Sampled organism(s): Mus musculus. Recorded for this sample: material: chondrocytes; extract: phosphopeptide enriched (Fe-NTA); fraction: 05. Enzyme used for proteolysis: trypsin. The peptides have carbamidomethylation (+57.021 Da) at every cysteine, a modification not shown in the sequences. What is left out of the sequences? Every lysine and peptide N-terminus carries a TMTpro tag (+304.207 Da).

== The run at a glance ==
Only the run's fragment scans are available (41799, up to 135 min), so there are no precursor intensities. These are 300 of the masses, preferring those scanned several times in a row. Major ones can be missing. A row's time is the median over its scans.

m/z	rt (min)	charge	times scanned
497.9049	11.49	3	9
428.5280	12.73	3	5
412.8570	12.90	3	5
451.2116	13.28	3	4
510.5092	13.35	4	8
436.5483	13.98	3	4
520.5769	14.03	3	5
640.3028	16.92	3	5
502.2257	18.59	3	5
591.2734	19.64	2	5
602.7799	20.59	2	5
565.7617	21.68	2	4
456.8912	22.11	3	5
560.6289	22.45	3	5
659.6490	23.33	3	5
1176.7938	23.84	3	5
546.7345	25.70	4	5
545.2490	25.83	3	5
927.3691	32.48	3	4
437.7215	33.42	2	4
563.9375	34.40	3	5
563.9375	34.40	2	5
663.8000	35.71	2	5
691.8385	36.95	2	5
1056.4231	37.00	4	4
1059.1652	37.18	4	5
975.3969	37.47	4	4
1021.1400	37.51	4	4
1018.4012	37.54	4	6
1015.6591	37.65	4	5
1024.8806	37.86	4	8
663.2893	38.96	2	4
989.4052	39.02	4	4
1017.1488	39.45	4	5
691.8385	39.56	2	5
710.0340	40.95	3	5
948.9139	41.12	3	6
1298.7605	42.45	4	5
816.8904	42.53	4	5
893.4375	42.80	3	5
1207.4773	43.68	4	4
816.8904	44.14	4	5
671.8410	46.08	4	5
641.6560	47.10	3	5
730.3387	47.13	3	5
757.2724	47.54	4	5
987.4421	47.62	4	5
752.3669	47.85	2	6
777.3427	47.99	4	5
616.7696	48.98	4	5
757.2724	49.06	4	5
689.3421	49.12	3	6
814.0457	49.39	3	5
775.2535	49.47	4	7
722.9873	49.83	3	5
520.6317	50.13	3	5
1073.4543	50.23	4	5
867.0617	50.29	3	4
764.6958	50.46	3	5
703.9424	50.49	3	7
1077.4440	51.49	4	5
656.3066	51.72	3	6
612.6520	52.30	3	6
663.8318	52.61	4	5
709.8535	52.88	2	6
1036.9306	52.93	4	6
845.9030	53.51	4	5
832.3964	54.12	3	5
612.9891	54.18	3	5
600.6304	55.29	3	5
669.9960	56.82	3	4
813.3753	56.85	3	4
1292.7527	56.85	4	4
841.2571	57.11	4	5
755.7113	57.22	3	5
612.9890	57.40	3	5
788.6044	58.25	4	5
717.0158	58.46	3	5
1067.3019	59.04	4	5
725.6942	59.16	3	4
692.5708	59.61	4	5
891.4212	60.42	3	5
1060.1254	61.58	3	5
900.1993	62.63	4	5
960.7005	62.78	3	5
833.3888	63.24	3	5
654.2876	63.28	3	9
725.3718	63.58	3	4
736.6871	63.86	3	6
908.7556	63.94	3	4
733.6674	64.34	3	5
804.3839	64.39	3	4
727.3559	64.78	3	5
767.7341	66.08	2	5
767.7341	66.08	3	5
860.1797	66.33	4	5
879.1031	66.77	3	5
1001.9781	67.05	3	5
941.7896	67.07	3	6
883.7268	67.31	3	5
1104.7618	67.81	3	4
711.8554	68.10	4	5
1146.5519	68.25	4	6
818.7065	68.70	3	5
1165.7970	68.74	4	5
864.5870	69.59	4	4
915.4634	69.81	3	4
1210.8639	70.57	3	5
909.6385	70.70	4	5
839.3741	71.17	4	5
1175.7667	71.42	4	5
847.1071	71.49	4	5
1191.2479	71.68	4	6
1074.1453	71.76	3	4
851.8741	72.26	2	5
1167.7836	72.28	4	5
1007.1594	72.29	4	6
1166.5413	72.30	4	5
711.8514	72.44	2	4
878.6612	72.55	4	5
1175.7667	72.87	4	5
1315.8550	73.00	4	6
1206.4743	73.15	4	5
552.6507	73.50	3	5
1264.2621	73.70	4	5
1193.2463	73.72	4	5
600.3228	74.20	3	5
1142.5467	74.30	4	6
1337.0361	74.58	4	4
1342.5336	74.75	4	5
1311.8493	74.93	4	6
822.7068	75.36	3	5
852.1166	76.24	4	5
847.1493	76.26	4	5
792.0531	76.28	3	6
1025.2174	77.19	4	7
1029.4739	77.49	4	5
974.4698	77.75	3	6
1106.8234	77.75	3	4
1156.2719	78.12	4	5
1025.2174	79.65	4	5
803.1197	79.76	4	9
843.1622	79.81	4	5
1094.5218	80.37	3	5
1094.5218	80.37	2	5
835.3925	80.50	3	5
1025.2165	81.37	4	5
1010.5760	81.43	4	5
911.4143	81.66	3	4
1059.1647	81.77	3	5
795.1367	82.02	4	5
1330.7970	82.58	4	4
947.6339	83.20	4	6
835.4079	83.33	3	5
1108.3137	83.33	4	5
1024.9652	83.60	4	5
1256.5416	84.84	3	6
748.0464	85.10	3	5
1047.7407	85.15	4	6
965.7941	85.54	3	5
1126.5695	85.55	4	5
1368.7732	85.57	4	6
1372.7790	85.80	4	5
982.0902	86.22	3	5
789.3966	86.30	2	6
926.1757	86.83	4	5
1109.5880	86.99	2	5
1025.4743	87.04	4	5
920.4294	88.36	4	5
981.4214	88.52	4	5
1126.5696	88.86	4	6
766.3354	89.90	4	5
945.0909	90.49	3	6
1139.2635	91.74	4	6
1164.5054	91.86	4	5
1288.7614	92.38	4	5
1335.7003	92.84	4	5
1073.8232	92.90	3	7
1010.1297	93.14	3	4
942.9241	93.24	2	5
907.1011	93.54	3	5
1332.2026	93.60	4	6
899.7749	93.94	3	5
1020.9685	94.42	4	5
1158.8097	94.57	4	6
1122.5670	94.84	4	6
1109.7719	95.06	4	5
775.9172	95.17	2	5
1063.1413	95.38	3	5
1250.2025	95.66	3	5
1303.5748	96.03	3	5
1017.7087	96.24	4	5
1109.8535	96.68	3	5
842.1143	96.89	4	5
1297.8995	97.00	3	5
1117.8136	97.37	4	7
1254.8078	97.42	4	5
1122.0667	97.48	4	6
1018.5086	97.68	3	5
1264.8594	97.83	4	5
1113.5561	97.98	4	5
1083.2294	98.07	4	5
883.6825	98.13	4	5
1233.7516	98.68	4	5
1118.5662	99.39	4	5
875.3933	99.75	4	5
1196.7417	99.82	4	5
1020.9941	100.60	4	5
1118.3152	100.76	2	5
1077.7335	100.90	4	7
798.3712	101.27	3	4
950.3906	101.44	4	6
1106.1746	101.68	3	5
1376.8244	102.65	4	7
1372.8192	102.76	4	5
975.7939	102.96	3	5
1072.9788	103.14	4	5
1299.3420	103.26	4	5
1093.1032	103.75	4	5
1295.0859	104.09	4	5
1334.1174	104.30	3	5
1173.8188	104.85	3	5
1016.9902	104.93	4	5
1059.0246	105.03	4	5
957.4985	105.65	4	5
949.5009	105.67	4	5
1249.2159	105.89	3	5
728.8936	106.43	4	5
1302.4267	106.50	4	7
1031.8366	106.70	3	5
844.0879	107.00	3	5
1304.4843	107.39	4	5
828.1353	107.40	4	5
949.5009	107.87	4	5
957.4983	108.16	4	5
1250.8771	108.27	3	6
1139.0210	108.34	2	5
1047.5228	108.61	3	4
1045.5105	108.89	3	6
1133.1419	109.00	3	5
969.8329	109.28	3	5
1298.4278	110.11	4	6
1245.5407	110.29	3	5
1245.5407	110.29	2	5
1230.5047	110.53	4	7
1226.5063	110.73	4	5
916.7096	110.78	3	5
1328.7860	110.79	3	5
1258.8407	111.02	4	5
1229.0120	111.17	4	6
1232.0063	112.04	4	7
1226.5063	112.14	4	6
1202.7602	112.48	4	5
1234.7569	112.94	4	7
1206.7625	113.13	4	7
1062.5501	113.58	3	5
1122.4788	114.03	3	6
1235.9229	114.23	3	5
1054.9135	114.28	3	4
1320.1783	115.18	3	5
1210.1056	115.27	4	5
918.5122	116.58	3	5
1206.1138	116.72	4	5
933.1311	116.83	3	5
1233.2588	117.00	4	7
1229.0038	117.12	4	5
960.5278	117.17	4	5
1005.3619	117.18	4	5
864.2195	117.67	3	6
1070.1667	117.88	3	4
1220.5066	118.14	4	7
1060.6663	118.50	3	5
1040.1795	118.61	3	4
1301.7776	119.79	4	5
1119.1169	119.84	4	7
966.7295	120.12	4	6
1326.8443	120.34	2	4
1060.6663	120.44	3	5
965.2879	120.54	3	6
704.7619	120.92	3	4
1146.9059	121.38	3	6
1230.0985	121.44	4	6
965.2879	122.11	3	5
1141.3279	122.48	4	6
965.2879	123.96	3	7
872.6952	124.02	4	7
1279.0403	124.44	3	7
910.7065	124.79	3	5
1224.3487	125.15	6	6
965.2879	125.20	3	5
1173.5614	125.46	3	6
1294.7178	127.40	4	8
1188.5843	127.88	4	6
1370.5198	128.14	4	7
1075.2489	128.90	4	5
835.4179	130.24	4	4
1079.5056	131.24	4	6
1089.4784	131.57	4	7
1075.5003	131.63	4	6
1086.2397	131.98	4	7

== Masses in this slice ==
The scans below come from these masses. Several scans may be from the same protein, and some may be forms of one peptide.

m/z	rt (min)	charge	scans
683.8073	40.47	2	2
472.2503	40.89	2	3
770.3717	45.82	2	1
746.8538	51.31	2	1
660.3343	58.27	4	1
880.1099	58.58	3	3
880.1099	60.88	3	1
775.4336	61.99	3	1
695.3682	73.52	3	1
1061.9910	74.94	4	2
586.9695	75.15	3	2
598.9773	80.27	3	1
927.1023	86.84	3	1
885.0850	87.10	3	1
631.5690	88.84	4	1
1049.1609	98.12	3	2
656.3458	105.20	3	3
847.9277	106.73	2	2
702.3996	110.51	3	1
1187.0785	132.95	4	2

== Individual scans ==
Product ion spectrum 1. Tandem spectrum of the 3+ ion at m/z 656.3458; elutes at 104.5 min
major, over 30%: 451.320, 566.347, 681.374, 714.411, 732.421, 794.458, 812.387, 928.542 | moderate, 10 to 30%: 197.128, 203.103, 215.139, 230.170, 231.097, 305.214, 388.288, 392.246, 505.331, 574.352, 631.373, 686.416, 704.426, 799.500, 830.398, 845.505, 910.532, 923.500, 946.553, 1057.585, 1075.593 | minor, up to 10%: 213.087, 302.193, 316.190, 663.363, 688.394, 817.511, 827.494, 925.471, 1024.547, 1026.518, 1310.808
Annotation: y1 +K at 451.320, y2 +D at 566.347, y3 +D at 681.374, y4 +L at 794.458, y5 +E at 923.500, y6 +T at 1024.547, b1 +S at 392.246, b2 +L at 505.331, b5 +S[Phospho]GT at 830.398, y3-H2O at 663.363, b3-H3PO4 at 574.352, b4-H3PO4 at 631.373, b5-H3PO4 at 732.421, b5-H2O at 812.387, b6-H3PO4 at 845.505, b6-H2O at 925.471, b7-H3PO4 at 946.553, b7-H2O at 1026.518, b8-H3PO4 at 1075.593, TL-H2O internal at 197.128, TE-CO internal at 203.103, TE-H2O internal at 213.087, TL internal at 215.139, TE internal at 231.097, intact tag at 305.214
Sequence: SLS[Phospho]GTLTELDDK (confident)
Source protein: Dystonin (Dst, Q91ZU6)

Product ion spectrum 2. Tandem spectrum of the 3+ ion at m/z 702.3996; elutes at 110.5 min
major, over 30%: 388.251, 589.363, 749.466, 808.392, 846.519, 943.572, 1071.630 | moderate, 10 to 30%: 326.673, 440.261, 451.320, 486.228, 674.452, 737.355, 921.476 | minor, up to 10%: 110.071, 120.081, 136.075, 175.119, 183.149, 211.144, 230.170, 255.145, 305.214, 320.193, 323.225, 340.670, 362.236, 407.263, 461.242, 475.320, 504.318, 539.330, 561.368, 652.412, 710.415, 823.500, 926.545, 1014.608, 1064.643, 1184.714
Annotation: y1 +R at 175.119, y4 +PAP at 440.261, y5 +V at 539.330, y6 +L at 652.412, y7 +P at 749.466, y8 +P at 846.519, y9 +P at 943.572, y10 +A at 1014.608, y11 +G at 1071.630, y12 +L at 1184.714, b1 +T[Phospho] at 486.228, b4 +PPG at 737.355, b5 +A at 808.392, b6 +L at 921.476, y2-NH3 at 255.145, y9-NH3 at 926.545, b5-H3PO4 at 710.415, b6-H3PO4 at 823.500, b9-H3PO4 at 1064.643, PL-CO internal at 183.149, PL internal at 211.144, PPLV internal at 407.263, PPPLV internal at 504.318, intact tag at 305.214
Sequence: T[Phospho]PPGALLGAPPPLVPAPR (confident)
Source protein: Fibrosin (Fbrs, A0A1N9PTV1)

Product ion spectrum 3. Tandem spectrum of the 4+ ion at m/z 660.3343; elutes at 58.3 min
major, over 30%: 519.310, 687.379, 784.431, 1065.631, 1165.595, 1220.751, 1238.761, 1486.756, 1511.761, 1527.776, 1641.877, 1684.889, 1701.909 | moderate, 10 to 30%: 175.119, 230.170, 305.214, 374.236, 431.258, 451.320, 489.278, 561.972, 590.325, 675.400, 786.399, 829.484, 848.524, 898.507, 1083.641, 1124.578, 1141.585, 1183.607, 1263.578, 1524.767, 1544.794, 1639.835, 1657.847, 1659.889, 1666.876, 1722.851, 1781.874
Annotation: y1 +R at 175.119, y5 at 489.278, y6 +T at 590.325, y7 +P at 687.379, y8 +P at 784.431, b4-H3PO4 at 675.400, b14-H3PO4 at 1657.847, b22-H3PO4^2 at 1183.607, intact tag at 305.214
Sequence: TLSS[Phospho]PSNRPSGEASVPPTSAVGR (doubtful); alternatively TLS[Phospho]SPSNRPSGEASVPPTSAVGR (doubtful); alternatively T[Phospho]LSSPSNRPSGEASVPPTSAVGR (doubtful)
These differ only in where the modification sits.
Source protein: a variant or close relative of Ataxin-2-like protein (Atxn2l, Q7TQH0), if the peptide is right

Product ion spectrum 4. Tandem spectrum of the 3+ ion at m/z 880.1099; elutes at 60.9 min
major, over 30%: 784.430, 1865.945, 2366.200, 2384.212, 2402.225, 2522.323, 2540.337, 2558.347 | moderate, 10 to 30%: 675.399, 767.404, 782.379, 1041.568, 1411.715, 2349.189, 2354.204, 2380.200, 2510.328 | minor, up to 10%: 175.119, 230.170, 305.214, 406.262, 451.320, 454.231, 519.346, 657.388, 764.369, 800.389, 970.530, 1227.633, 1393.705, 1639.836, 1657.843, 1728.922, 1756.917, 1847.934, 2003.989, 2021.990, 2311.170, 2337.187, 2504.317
Annotation: y1 +R at 175.119, y8 at 784.430, y10 +SV at 970.530, y11 +A at 1041.568, y13 +GE at 1227.633, y19 at 1865.945, b1 +T at 406.262, b2 +L at 519.346, y8-NH3 at 767.404, y19-H2O at 1847.934, y21-H3PO4 at 2021.990, b4-H3PO4 at 675.399, b14-H3PO4 at 1657.843, b15-H3PO4 at 1756.917, PPTSA internal at 454.231, intact tag at 305.214
Sequence: TLSS[Phospho]PSNRPSGEASVPPTSAVGR (leaning); alternatively TLS[Phospho]SPSNRPSGEASVPPTSAVGR (doubtful)
These differ only in where the modification sits.
Source protein: a variant or close relative of Ataxin-2-like protein (Atxn2l, Q7TQH0)

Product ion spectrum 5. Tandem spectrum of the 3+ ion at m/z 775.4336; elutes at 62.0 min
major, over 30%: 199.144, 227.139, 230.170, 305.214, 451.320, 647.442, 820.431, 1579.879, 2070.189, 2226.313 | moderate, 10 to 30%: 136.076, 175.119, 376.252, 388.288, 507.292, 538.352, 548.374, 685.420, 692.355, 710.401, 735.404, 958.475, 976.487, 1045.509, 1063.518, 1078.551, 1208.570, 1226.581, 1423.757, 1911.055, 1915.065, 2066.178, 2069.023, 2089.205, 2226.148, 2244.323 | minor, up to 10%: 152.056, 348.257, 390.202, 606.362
Annotation: y1 +K at 451.320, y3 +PV at 647.442, b1 +A at 376.252, b2 +M at 507.292, b3 +V at 606.362, b4 +E at 735.404, b7 +SQQ at 1078.551, b9-H3PO4 at 1579.879, a1 at 348.257, intact tag at 305.214
Sequence: AMVESQQKS[Phospho]PVK (fairly confident)
Source protein: Dystonin (Dst, Q91ZU6)

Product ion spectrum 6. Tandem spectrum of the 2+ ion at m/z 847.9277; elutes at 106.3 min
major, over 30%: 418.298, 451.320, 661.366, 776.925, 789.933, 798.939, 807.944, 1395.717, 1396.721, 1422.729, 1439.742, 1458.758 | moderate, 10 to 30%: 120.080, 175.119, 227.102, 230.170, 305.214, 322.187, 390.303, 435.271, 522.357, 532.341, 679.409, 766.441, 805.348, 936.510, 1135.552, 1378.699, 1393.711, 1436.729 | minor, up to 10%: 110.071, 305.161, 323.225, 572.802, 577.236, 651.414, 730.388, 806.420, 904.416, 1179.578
Annotation: y1 +R at 175.119, y2 +F at 322.187, y3 +I at 435.271, y5 +PE at 661.366, b1 +L at 418.298, b2 +N at 532.341, b3 +F at 679.409, b4 +S at 766.441, y2-NH3 at 305.161, y6-H3PO4 at 730.388, y10-H3PO4 at 1179.578, b6-H3PO4 at 936.510, a1 at 390.303, a3 at 651.414, parent-H3PO4^2 at 798.939, F immonium at 120.080, intact tag at 305.214
Sequence: LNFSTS[Phospho]PEIFR (fairly confident)
Source protein: La-related protein 6 (Larp6, Q8BN59)

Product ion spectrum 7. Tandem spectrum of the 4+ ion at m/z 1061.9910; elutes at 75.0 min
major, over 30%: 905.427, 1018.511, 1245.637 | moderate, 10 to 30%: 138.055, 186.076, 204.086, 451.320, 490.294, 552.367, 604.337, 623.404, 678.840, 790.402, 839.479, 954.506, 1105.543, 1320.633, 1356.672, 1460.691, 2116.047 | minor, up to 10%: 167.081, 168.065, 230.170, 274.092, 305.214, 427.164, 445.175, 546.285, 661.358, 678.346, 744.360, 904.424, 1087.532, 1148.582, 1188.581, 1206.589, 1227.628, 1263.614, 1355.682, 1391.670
Annotation: y1 +K at 451.320, y2 +T at 552.367, y3 +A at 623.404, y5 +SE at 839.479, y6 +D at 954.506, y7^2 +H at 546.285, y8 +G at 1148.582, y9 +P at 1245.637, b2 +GQ at 490.294, b3 +N at 604.337, b4 +G at 661.358, b5 +E at 790.402, b6 +D at 905.427, b7 +L at 1018.511, b8 +S at 1105.543, b9 +T at 1206.589, b10 +G at 1263.614, b11 +G at 1320.633, b12 +A at 1391.670, y9-H2O at 1227.628, y10-H2O at 1355.682, y10-NH3 at 1356.672, y10-H2O^2 at 678.346, y10-NH3^2 at 678.840, b8-H2O at 1087.532, b9-H2O at 1188.581, b13-H3PO4 at 1460.691, EPMS internal at 445.175, intact tag at 305.214
Sequence: GQNGEDLSTGGAS[Phospho]PSAEGEPMSESLVQPGHDSEATK (leaning); alternatively GQNGEDLSTGGASPS[Phospho]AEGEPMSESLVQPGHDSEATK (doubtful); alternatively GQNGEDLSTGGASPSAEGEPMSES[Phospho]LVQPGHDSEATK (doubtful); alternatively GQNGEDLSTGGASPSAEGEPMS[Phospho]ESLVQPGHDSEATK (doubtful)
These differ only in where the modification sits.
Source protein: Protein HEXIM1 (Hexim1, Q8R409)

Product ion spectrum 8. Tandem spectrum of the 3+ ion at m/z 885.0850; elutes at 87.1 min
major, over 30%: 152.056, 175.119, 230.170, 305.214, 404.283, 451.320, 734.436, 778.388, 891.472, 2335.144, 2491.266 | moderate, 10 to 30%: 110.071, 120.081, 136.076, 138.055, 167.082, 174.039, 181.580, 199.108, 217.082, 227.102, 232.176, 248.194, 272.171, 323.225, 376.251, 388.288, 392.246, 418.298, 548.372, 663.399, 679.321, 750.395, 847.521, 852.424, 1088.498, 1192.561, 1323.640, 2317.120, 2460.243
Annotation: y1 +R at 175.119, b1 +A at 376.251, b4 +TSV at 663.399, b5 +A at 734.436, b6 +L at 847.521, parent-H3PO4^3 at 852.424, F immonium at 120.081, intact tag at 305.214
Sequence: ATSVALPGWS[Phospho]PSDNRSSFM[Oxidation]SR (doubtful); alternatively ATSVALPGWSPSDNRSSFM[Oxidation]S[Phospho]R (doubtful); alternatively ATSVALPGWSPS[Phospho]DNRSSFM[Oxidation]SR (doubtful); alternatively ATSVALPGWSPSDNRS[Phospho]SFM[Oxidation]SR (doubtful)
These differ only in where the modification sits.
Source protein: Serine/threonine-protein kinase N2 (Pkn2, Q8BWW9), if the peptide is right

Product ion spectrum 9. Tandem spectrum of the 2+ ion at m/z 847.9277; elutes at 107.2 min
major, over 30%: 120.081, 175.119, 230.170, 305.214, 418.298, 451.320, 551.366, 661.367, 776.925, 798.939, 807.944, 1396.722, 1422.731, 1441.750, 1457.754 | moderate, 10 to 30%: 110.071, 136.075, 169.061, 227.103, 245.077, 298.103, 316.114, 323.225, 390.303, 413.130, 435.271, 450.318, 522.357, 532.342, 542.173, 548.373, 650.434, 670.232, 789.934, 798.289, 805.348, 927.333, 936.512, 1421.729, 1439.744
The same precursor as scan 6. Recurring here: that scan's b1, b2, y1, y3 and y5.
Annotation: y1 +R at 175.119, y3 +IF at 435.271, y5 +PE at 661.367, b1 +L at 418.298, b2 +N at 532.342, b6-H3PO4 at 936.512, a1 at 390.303, parent-H3PO4^2 at 798.939, F immonium at 120.081, intact tag at 305.214
Sequence: LNFSTS[Phospho]PEIFR (tentative); alternatively LNFS[Phospho]TSPEIFR (doubtful); alternatively LNFST[Phospho]SPEIFR (doubtful)
These differ only in where the modification sits.
Source protein: La-related protein 6 (Larp6, Q8BN59)

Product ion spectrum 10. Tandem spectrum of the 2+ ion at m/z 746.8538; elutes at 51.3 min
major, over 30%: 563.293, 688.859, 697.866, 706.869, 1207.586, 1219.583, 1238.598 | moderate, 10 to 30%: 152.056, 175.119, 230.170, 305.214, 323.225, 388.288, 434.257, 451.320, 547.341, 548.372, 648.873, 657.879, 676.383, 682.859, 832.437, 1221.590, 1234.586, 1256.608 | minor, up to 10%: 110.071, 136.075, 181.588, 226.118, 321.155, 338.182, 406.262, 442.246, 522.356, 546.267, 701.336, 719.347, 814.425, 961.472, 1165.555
Annotation: y1 +R at 175.119, y2 +Y at 338.182, y4 +PQ at 563.293, b1 +E at 434.257, b2 +I at 547.341, b3 +E at 676.383, y2-NH3 at 321.155, y4-NH3 at 546.267, y6-H3PO4 at 719.347, y8-H3PO4 at 961.472, b5-H3PO4 at 832.437, a1 at 406.262, parent-H3PO4^2 at 697.866, Y immonium at 136.075, intact tag at 305.214
Sequence: EIESS[Phospho]PQYR (fairly confident); alternatively EIES[Phospho]SPQYR (doubtful)
These differ only in where the modification sits.
Source protein: Ataxin-2-like protein (Atxn2l, Q7TQH0)

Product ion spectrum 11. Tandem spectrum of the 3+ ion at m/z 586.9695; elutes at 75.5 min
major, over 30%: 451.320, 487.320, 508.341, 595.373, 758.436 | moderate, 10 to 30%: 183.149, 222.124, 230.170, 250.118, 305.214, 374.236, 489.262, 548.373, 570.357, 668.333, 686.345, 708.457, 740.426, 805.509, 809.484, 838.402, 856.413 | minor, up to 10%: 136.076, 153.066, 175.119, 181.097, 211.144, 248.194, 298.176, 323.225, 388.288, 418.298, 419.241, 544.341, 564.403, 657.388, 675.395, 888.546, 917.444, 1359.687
Annotation: y1 +K at 451.320, y2 +G at 508.341, y3 +S at 595.373, y4 +L at 708.457, y5 +P at 805.509, b3 +S[Phospho]IT at 686.345, y6-H3PO4 at 888.546, b2-H3PO4 at 487.320, b3-H2O at 668.333, b4-H3PO4 at 675.395, b5-H3PO4 at 856.413, PL-CO internal at 183.149, PL internal at 211.144, PLS internal at 298.176, intact tag at 305.214
Sequence: S[Phospho]ITST[Phospho]PLSGK (confident)
Source protein: Ankycorbin (Rai14, Q9EP71)

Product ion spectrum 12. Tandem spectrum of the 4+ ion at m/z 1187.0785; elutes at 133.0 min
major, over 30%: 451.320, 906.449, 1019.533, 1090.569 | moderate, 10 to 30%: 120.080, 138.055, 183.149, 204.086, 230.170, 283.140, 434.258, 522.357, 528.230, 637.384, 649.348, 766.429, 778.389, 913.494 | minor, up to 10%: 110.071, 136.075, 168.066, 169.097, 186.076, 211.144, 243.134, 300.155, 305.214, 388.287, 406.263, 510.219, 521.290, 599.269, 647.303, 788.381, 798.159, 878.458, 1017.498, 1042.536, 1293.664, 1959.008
Annotation: y1 +K at 451.320, y2 +A at 522.357, y3 +D at 637.384, y4 +E at 766.429, y5 +F at 913.494, y6 +E at 1042.536, b1 +E at 434.258, b2 +S at 521.290, b3 +Q at 649.348, b4 +E at 778.389, b5 +Q at 906.449, b6 +L at 1019.533, b7 +A at 1090.569, a1 at 406.263, a5 at 878.458, AP internal at 169.097, PL-CO internal at 183.149, PL internal at 211.144, LE internal at 243.134, PAN internal at 283.140, LDA internal at 300.155, PLSDD internal at 528.230, F immonium at 120.080, intact tag at 305.214
Sequence: ESQEQLAPLSDDFLLDALSQDFSS[Phospho]PANISSLEFEDAK (doubtful); alternatively ESQEQLAPLSDDFLLDALSQDFSSPANIS[Phospho]SLEFEDAK (doubtful); alternatively ESQEQLAPLSDDFLLDALSQDFSSPANISS[Phospho]LEFEDAK (doubtful); alternatively ESQEQLAPLS[Phospho]DDFLLDALSQDFSSPANISSLEFEDAK (doubtful)
These differ only in where the modification sits.
Source protein: Calpastatin (Cast, P51125), if the peptide is right

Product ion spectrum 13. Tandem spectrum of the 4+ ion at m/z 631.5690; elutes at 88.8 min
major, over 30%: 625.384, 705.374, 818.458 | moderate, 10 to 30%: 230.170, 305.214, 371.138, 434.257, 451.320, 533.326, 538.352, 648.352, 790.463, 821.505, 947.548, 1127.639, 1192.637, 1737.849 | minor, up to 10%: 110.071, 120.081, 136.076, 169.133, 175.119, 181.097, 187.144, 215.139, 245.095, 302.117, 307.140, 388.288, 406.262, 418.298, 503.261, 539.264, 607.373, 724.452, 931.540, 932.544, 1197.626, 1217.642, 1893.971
Annotation: y1 +K at 451.320, y2 +S at 538.352, y3 +S at 625.384, y4 +V at 724.452, y5 +P at 821.505, b1 +E at 434.257, b2 +V at 533.326, b3 +D at 648.352, b4 +G at 705.374, b5 +L at 818.458, b6 +L at 931.540, y3-H2O at 607.373, y7-H3PO4 at 947.548, a1 at 406.262, a5 at 790.463, LT-CO internal at 187.144, LT internal at 215.139, PM[Oxidation] internal at 245.095, PM[Oxidation]G internal at 302.117, intact tag at 305.214
Sequence: EVDGLLTSDPM[Oxidation]GS[Phospho]PVSSK (fairly confident); alternatively EVDGLLTS[Phospho]DPM[Oxidation]GSPVSSK (doubtful)
These differ only in where the modification sits.
Source protein: Ataxin-2-like protein (Atxn2l, Q7TQH0)

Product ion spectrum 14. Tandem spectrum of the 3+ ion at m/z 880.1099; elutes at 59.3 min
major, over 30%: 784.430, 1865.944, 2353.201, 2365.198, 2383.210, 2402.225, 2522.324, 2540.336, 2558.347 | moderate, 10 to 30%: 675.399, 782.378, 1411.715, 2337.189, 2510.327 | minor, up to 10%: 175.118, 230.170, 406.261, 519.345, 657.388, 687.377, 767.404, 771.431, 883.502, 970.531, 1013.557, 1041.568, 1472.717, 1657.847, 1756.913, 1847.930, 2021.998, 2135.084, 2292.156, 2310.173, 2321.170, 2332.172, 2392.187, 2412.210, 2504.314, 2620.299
Annotation: y1 +R at 175.118, y7 at 687.377, y8 +P at 784.430, y9 +V at 883.502, y10 +S at 970.531, y11 +A at 1041.568, y19 at 1865.944, b1 +T at 406.261, b2 +L at 519.345, y8-NH3 at 767.404, y19-H2O at 1847.930, y21-H3PO4 at 2021.998, y22-H3PO4 at 2135.084, b4-H3PO4 at 675.399, b14-H3PO4 at 1657.847, b15-H3PO4 at 1756.913
Sequence: TLSS[Phospho]PSNRPSGEASVPPTSAVGR (leaning); alternatively TLS[Phospho]SPSNRPSGEASVPPTSAVGR (doubtful)
These differ only in where the modification sits.
Source protein: a variant or close relative of Ataxin-2-like protein (Atxn2l, Q7TQH0)

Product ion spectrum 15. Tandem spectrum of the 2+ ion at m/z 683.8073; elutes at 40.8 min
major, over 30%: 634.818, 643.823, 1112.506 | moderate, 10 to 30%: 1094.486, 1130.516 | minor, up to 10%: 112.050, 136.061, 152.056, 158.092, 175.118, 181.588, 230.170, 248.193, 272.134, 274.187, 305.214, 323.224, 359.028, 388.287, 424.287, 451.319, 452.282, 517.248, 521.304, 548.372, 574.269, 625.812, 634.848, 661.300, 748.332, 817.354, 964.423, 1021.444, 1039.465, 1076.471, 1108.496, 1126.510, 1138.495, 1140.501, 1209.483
Annotation: y1 +R at 175.118, y7 at 517.248, y8 +G at 574.269, y9 +S at 661.300, y10 +S at 748.332, b1 +F at 452.282, y1-NH3 at 158.092, y3-NH3 at 272.134, y11-H3PO4 at 817.354, b2-H3PO4 at 521.304, a1 at 424.287, parent-H3PO4^2 at 634.818, intact tag at 305.214
Sequence: FS[Phospho]SSGGGGGGGR (confident)
Source protein: Keratin, type I cytoskeletal 9 (KRT9, P35527, Homo sapiens) (or a close relative), a common contaminant

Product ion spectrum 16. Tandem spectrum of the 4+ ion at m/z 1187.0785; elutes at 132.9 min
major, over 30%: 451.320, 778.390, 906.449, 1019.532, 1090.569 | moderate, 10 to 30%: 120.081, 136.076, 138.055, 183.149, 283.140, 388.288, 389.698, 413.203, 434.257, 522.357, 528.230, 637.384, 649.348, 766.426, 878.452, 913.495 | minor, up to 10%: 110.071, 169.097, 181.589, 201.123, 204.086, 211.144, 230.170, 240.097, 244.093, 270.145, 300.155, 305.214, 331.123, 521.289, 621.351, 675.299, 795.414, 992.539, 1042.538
Annotation: y1 +K at 451.320, y2 +A at 522.357, y3 +D at 637.384, y4 +E at 766.426, y5 +F at 913.495, y6 +E at 1042.538, b1 +E at 434.257, b2 +S at 521.289, b3 +Q at 649.348, b4 +E at 778.390, b5 +Q at 906.449, b6 +L at 1019.532, b7 +A at 1090.569, a3 at 621.351, a5 at 878.452, AP internal at 169.097, PL-CO internal at 183.149, LS internal at 201.123, PL internal at 211.144, QD internal at 244.093, PAN internal at 283.140, LDA internal at 300.155, SQD internal at 331.123, PLSD internal at 413.203, PLSDD internal at 528.230, PLSDDF internal at 675.299, F immonium at 120.081, intact tag at 305.214
Sequence: ESQEQLAPLSDDFLLDALSQDFSS[Phospho]PANISSLEFEDAK (doubtful); alternatively ESQEQLAPLSDDFLLDALSQDFSSPANIS[Phospho]SLEFEDAK (doubtful); alternatively ESQEQLAPLSDDFLLDALSQDFSSPANISS[Phospho]LEFEDAK (doubtful); alternatively ESQEQLAPLS[Phospho]DDFLLDALSQDFSSPANISSLEFEDAK (doubtful)
These differ only in where the modification sits.
Source protein: Calpastatin (Cast, P51125), if the peptide is right

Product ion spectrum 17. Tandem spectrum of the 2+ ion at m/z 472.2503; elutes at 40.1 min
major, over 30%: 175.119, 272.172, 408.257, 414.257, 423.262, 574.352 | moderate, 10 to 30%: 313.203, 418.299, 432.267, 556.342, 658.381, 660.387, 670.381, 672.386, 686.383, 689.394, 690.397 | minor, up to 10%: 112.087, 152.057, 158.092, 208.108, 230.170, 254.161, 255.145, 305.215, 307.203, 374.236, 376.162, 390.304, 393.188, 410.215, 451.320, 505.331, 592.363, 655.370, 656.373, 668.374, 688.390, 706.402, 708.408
Annotation: no assignments
Sequence: unassigned

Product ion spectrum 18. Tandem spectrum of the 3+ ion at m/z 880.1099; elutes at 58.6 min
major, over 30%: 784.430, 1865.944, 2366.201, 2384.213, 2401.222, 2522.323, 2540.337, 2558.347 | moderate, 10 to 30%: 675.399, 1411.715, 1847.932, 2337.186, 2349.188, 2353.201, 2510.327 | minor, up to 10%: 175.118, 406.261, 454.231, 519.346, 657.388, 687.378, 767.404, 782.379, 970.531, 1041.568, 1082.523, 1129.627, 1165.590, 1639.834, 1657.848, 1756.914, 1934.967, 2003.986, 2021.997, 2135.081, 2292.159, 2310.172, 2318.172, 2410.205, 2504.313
Annotation: y1 +R at 175.118, y7 at 687.378, y8 +P at 784.430, y10 +SV at 970.531, y11 +A at 1041.568, y19 at 1865.944, b1 +T at 406.261, b2 +L at 519.346, y8-NH3 at 767.404, y19-H2O at 1847.932, y20-H3PO4 at 1934.967, y21-H3PO4 at 2021.997, y22-H3PO4 at 2135.081, b4-H3PO4 at 675.399, b8-H3PO4 at 1129.627, b14-H3PO4 at 1657.848, b15-H3PO4 at 1756.914, PPTSA internal at 454.231
Sequence: TLSS[Phospho]PSNRPSGEASVPPTSAVGR (fairly confident); alternatively TLS[Phospho]SPSNRPSGEASVPPTSAVGR (doubtful)
These differ only in where the modification sits.
Source protein: a variant or close relative of Ataxin-2-like protein (Atxn2l, Q7TQH0)

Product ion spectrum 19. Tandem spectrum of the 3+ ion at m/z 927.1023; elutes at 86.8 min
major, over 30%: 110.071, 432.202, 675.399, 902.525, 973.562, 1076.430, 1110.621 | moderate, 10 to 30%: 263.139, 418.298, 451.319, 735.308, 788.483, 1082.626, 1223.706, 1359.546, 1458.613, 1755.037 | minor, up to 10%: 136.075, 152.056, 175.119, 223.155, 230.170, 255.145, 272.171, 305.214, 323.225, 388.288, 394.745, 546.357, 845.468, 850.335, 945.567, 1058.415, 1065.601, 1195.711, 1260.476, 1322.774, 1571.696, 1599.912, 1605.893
Annotation: y1 +R at 175.119, y2 +P at 272.171, y3 +C at 432.202, y6 +STD at 735.308, y7 +D at 850.335, y9 +PE at 1076.430, b1 +L at 418.298, b2 +Q at 546.357, b3 +E at 675.399, b4 +L at 788.483, b5 +N at 902.525, b6 +A at 973.562, b7 +H at 1110.621, b8 +I at 1223.706, b9 +V at 1322.774, y2-NH3 at 255.145, y9-H2O at 1058.415, y11-H3PO4 at 1260.476, y12-H3PO4 at 1359.546, y13-H3PO4 at 1458.613, y14-H3PO4 at 1571.696, b12-H3PO4 at 1605.893, a6 at 945.567, a7 at 1082.626, a8 at 1195.711, H immonium at 110.071, intact tag at 305.214
Sequence: LQELNAHIVVS[Phospho]DPEDSTDCPR (confident)
Source protein: Serine/threonine-protein kinase N2 (Pkn2, Q8BWW9)

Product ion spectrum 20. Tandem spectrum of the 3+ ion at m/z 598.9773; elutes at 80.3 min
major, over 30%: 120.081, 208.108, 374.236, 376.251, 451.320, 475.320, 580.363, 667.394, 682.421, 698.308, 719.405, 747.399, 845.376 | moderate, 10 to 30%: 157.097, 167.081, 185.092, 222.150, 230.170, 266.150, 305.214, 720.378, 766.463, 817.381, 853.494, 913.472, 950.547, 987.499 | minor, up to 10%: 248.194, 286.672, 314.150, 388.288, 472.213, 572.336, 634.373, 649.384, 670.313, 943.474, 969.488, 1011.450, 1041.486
Annotation: y1 +K at 451.320, y2 +E at 580.363, y3 +S at 667.394, y4 +V at 766.463, y5 +S at 853.494, y6 +P at 950.547, b1 +S[Phospho] at 472.213, b3 +PE at 698.308, b4 +F at 845.376, y3-H2O at 649.384, b4-H3PO4 at 747.399, b6-H2O at 1011.450, a3 at 670.313, a4 at 817.381, PS-CO internal at 157.097, PS-H2O internal at 167.081, PS internal at 185.092, F immonium at 120.081, intact tag at 305.214
Sequence: S[Phospho]PEFPSVSEK (confident)
Source protein: Zinc finger protein ZFPM2 (Zfpm2, Q8CCH7)

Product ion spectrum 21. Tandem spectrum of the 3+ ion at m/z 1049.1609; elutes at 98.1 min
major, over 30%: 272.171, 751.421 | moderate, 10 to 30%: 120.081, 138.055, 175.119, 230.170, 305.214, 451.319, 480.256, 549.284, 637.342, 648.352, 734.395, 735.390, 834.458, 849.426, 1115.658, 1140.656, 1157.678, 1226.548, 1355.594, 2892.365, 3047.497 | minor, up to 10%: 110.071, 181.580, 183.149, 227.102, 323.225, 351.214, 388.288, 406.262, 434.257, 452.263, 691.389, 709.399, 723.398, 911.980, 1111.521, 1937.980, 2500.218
Annotation: y1 +R at 175.119, y2 +P at 272.171, y6 at 751.421, b1 +E at 434.257, b2 +D at 549.284, b3 +V at 648.352, b4 +S at 735.390, b5 +N at 849.426, b7 +FD at 1111.521, b8 +D at 1226.548, b9 +E at 1355.594, y5-NH3 at 637.342, y6-NH3 at 734.395, y7-H3PO4 at 834.458, y10-H3PO4 at 1157.678, a1 at 406.262, EP internal at 227.102, PPR internal at 351.214, PPRE internal at 480.256, F immonium at 120.081, intact tag at 305.214
Sequence: EDVSNFDDEFTSEAPILT[Phospho]PPREPR (confident)
Source protein: Serine/threonine-protein kinase N2 (Pkn2, Q8BWW9)

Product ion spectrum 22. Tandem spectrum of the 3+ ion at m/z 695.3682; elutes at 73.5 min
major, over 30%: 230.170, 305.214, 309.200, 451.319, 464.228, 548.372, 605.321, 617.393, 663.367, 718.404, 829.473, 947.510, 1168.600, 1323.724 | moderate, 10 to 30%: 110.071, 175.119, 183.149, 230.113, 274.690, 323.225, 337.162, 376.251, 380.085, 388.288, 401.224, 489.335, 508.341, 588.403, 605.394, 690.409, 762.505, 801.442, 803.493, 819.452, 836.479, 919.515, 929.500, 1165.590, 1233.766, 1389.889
Annotation: y1 +K at 451.319, y2 +P at 548.372, y2^2 at 274.690, y5^2 +PDS[Phospho] at 464.228, b3 +NEG at 605.321, b4 +I at 718.404, b5 +T at 819.452, b6 +Q at 947.510, y3-H3PO4 at 617.393, y3-H3PO4^2 at 309.200, y5-H3PO4 at 829.473, b5-H2O at 801.442, b6-H2O at 929.500, a4 at 690.409, a6 at 919.515, TQ internal at 230.113, PDS[Phospho] internal at 380.085, intact tag at 305.214
Sequence: NEGITQPLPDS[Phospho]PK (confident)
Source protein: Calpastatin (Cast, P51125)

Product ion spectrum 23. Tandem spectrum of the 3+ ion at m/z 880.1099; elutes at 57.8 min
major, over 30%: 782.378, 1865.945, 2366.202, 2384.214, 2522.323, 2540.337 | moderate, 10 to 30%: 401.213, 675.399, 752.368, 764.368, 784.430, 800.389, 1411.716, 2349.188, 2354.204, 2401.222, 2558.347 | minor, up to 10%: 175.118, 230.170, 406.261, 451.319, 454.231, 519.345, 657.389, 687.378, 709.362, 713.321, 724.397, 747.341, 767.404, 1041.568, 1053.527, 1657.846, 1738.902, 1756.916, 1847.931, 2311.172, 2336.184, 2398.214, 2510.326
The same precursor as scan 18. Shared peaks include scan 18's b1, b2, y1, y7, y8, y11 and y19.
Annotation: y1 +R at 175.118, y7 at 687.378, y8 +P at 784.430, y11 +ASV at 1041.568, y19 at 1865.945, b1 +T at 406.261, b2 +L at 519.345, y8-NH3 at 767.404, y19-H2O at 1847.931, b4-H3PO4 at 675.399, b14-H3PO4 at 1657.846, b15-H3PO4 at 1756.916, PPTSA internal at 454.231
Sequence: TLSS[Phospho]PSNRPSGEASVPPTSAVGR (leaning); alternatively TLS[Phospho]SPSNRPSGEASVPPTSAVGR (doubtful)
These differ only in where the modification sits.
Source protein: a variant or close relative of Ataxin-2-like protein (Atxn2l, Q7TQH0)

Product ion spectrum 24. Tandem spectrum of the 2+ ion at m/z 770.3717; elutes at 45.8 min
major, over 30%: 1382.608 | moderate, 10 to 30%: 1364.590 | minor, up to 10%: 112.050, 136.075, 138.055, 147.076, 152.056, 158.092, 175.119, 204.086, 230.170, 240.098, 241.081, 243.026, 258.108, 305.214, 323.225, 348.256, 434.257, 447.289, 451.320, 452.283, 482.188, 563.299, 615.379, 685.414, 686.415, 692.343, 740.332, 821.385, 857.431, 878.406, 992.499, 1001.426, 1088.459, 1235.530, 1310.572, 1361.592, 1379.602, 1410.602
Annotation: y1 +R at 175.119, y8 at 740.332, y11 +SSS at 1001.426, y12 +S at 1088.459, b1 +F at 452.283, b6 at 857.431, y1-NH3 at 158.092, Y immonium at 136.075, intact tag at 305.214
Sequence: FSSSSGYGGGSSR (fairly confident)
Source protein: Keratin, type I cytoskeletal 9 (KRT9, P35527, Homo sapiens) (or a close relative), a common contaminant

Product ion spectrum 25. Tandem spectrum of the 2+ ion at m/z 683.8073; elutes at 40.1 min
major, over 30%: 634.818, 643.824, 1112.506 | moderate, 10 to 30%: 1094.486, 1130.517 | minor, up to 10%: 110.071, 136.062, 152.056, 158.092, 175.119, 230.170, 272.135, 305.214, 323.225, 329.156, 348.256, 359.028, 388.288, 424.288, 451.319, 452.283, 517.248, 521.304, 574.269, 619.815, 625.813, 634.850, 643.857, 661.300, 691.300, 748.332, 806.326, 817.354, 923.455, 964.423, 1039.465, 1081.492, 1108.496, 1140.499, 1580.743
The same precursor as scan 15. Recurring here: scan 15's b1, y1, y7, y8, y9 and y10.
Annotation: y1 +R at 175.119, y7 at 517.248, y8 +G at 574.269, y9 +S at 661.300, y10 +S at 748.332, b1 +F at 452.283, y1-NH3 at 158.092, y3-NH3 at 272.135, y4-NH3 at 329.156, y11-H3PO4 at 817.354, b2-H3PO4 at 521.304, b8-H3PO4 at 923.455, a1 at 424.288, parent-H3PO4^2 at 634.818, intact tag at 305.214
Sequence: FS[Phospho]SSGGGGGGGR (confident)
Source protein: Keratin, type I cytoskeletal 9 (KRT9, P35527, Homo sapiens) (or a close relative), a common contaminant

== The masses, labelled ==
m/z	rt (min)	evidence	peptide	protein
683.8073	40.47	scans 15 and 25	FS[Phospho]SSGGGGGGGR	KRT9 of Homo sapiens (or a close relative), a contaminant
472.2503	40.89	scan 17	unlabelled	-
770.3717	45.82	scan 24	FSSSSGYGGGSSR	KRT9 of Homo sapiens (or a close relative), a contaminant
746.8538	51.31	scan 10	EIESS[Phospho]PQYR (site uncertain)	Atxn2l
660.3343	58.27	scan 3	TLSS[Phospho]PSNRPSGEASVPPTSAVGR (only a guess)	a variant or close relative of Atxn2l, if the peptide is right
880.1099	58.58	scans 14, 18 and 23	TLSS[Phospho]PSNRPSGEASVPPTSAVGR (site uncertain)	a variant or close relative of Atxn2l
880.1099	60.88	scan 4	TLSS[Phospho]PSNRPSGEASVPPTSAVGR (site uncertain)	a variant or close relative of Atxn2l
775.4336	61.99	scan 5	AMVESQQKS[Phospho]PVK	Dst
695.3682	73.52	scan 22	NEGITQPLPDS[Phospho]PK	Cast
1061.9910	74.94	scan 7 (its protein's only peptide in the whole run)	GQNGEDLSTGGAS[Phospho]PSAEGEPMSESLVQPGHDSEATK (site uncertain)	Hexim1 (rests on one peptide)
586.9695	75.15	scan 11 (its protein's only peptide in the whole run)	S[Phospho]ITST[Phospho]PLSGK	Rai14 (rests on one peptide)
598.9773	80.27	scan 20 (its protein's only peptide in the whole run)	S[Phospho]PEFPSVSEK	Zfpm2 (rests on one peptide)
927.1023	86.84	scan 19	LQELNAHIVVS[Phospho]DPEDSTDCPR	Pkn2
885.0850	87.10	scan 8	ATSVALPGWS[Phospho]PSDNRSSFM[Oxidation]SR (only a guess)	Pkn2, if the peptide is right
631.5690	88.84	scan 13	EVDGLLTSDPM[Oxidation]GS[Phospho]PVSSK (site uncertain)	Atxn2l
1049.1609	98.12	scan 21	EDVSNFDDEFTSEAPILT[Phospho]PPREPR	Pkn2
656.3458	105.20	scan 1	SLS[Phospho]GTLTELDDK	Dst
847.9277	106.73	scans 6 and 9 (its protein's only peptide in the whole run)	LNFSTS[Phospho]PEIFR	Larp6 (rests on one peptide)
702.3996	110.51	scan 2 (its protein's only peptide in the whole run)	T[Phospho]PPGALLGAPPPLVPAPR	Fbrs (rests on one peptide)
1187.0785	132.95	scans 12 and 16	ESQEQLAPLSDDFLLDALSQDFSS[Phospho]PANISSLEFEDAK (only a guess)	Cast, if the peptide is right

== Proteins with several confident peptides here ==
- Scans 1 and 5: 2 peptides of Dystonin (Dst, Q91ZU6). These scans cover residues 1373-1384 and 4678-4689 of its 7393 residues.
- Scans 4, 10, 13, 14, 18 and 23: 3 peptides of Ataxin-2-like protein (Atxn2l, Q7TQH0) or of its close relatives. Scan 3 may belong here too.
- Scans 15, 24 and 25: 2 peptides of Keratin, type I cytoskeletal 9 (KRT9, P35527, Homo sapiens), a common contaminant. These scans cover residues 35-59 of its 623 residues.
- Scans 19 and 21: 2 peptides of Serine/threonine-protein kinase N2 (Pkn2, Q8BWW9). These scans cover residues 100-120 and 940-963 of its 983 residues. Scan 8 may belong here too.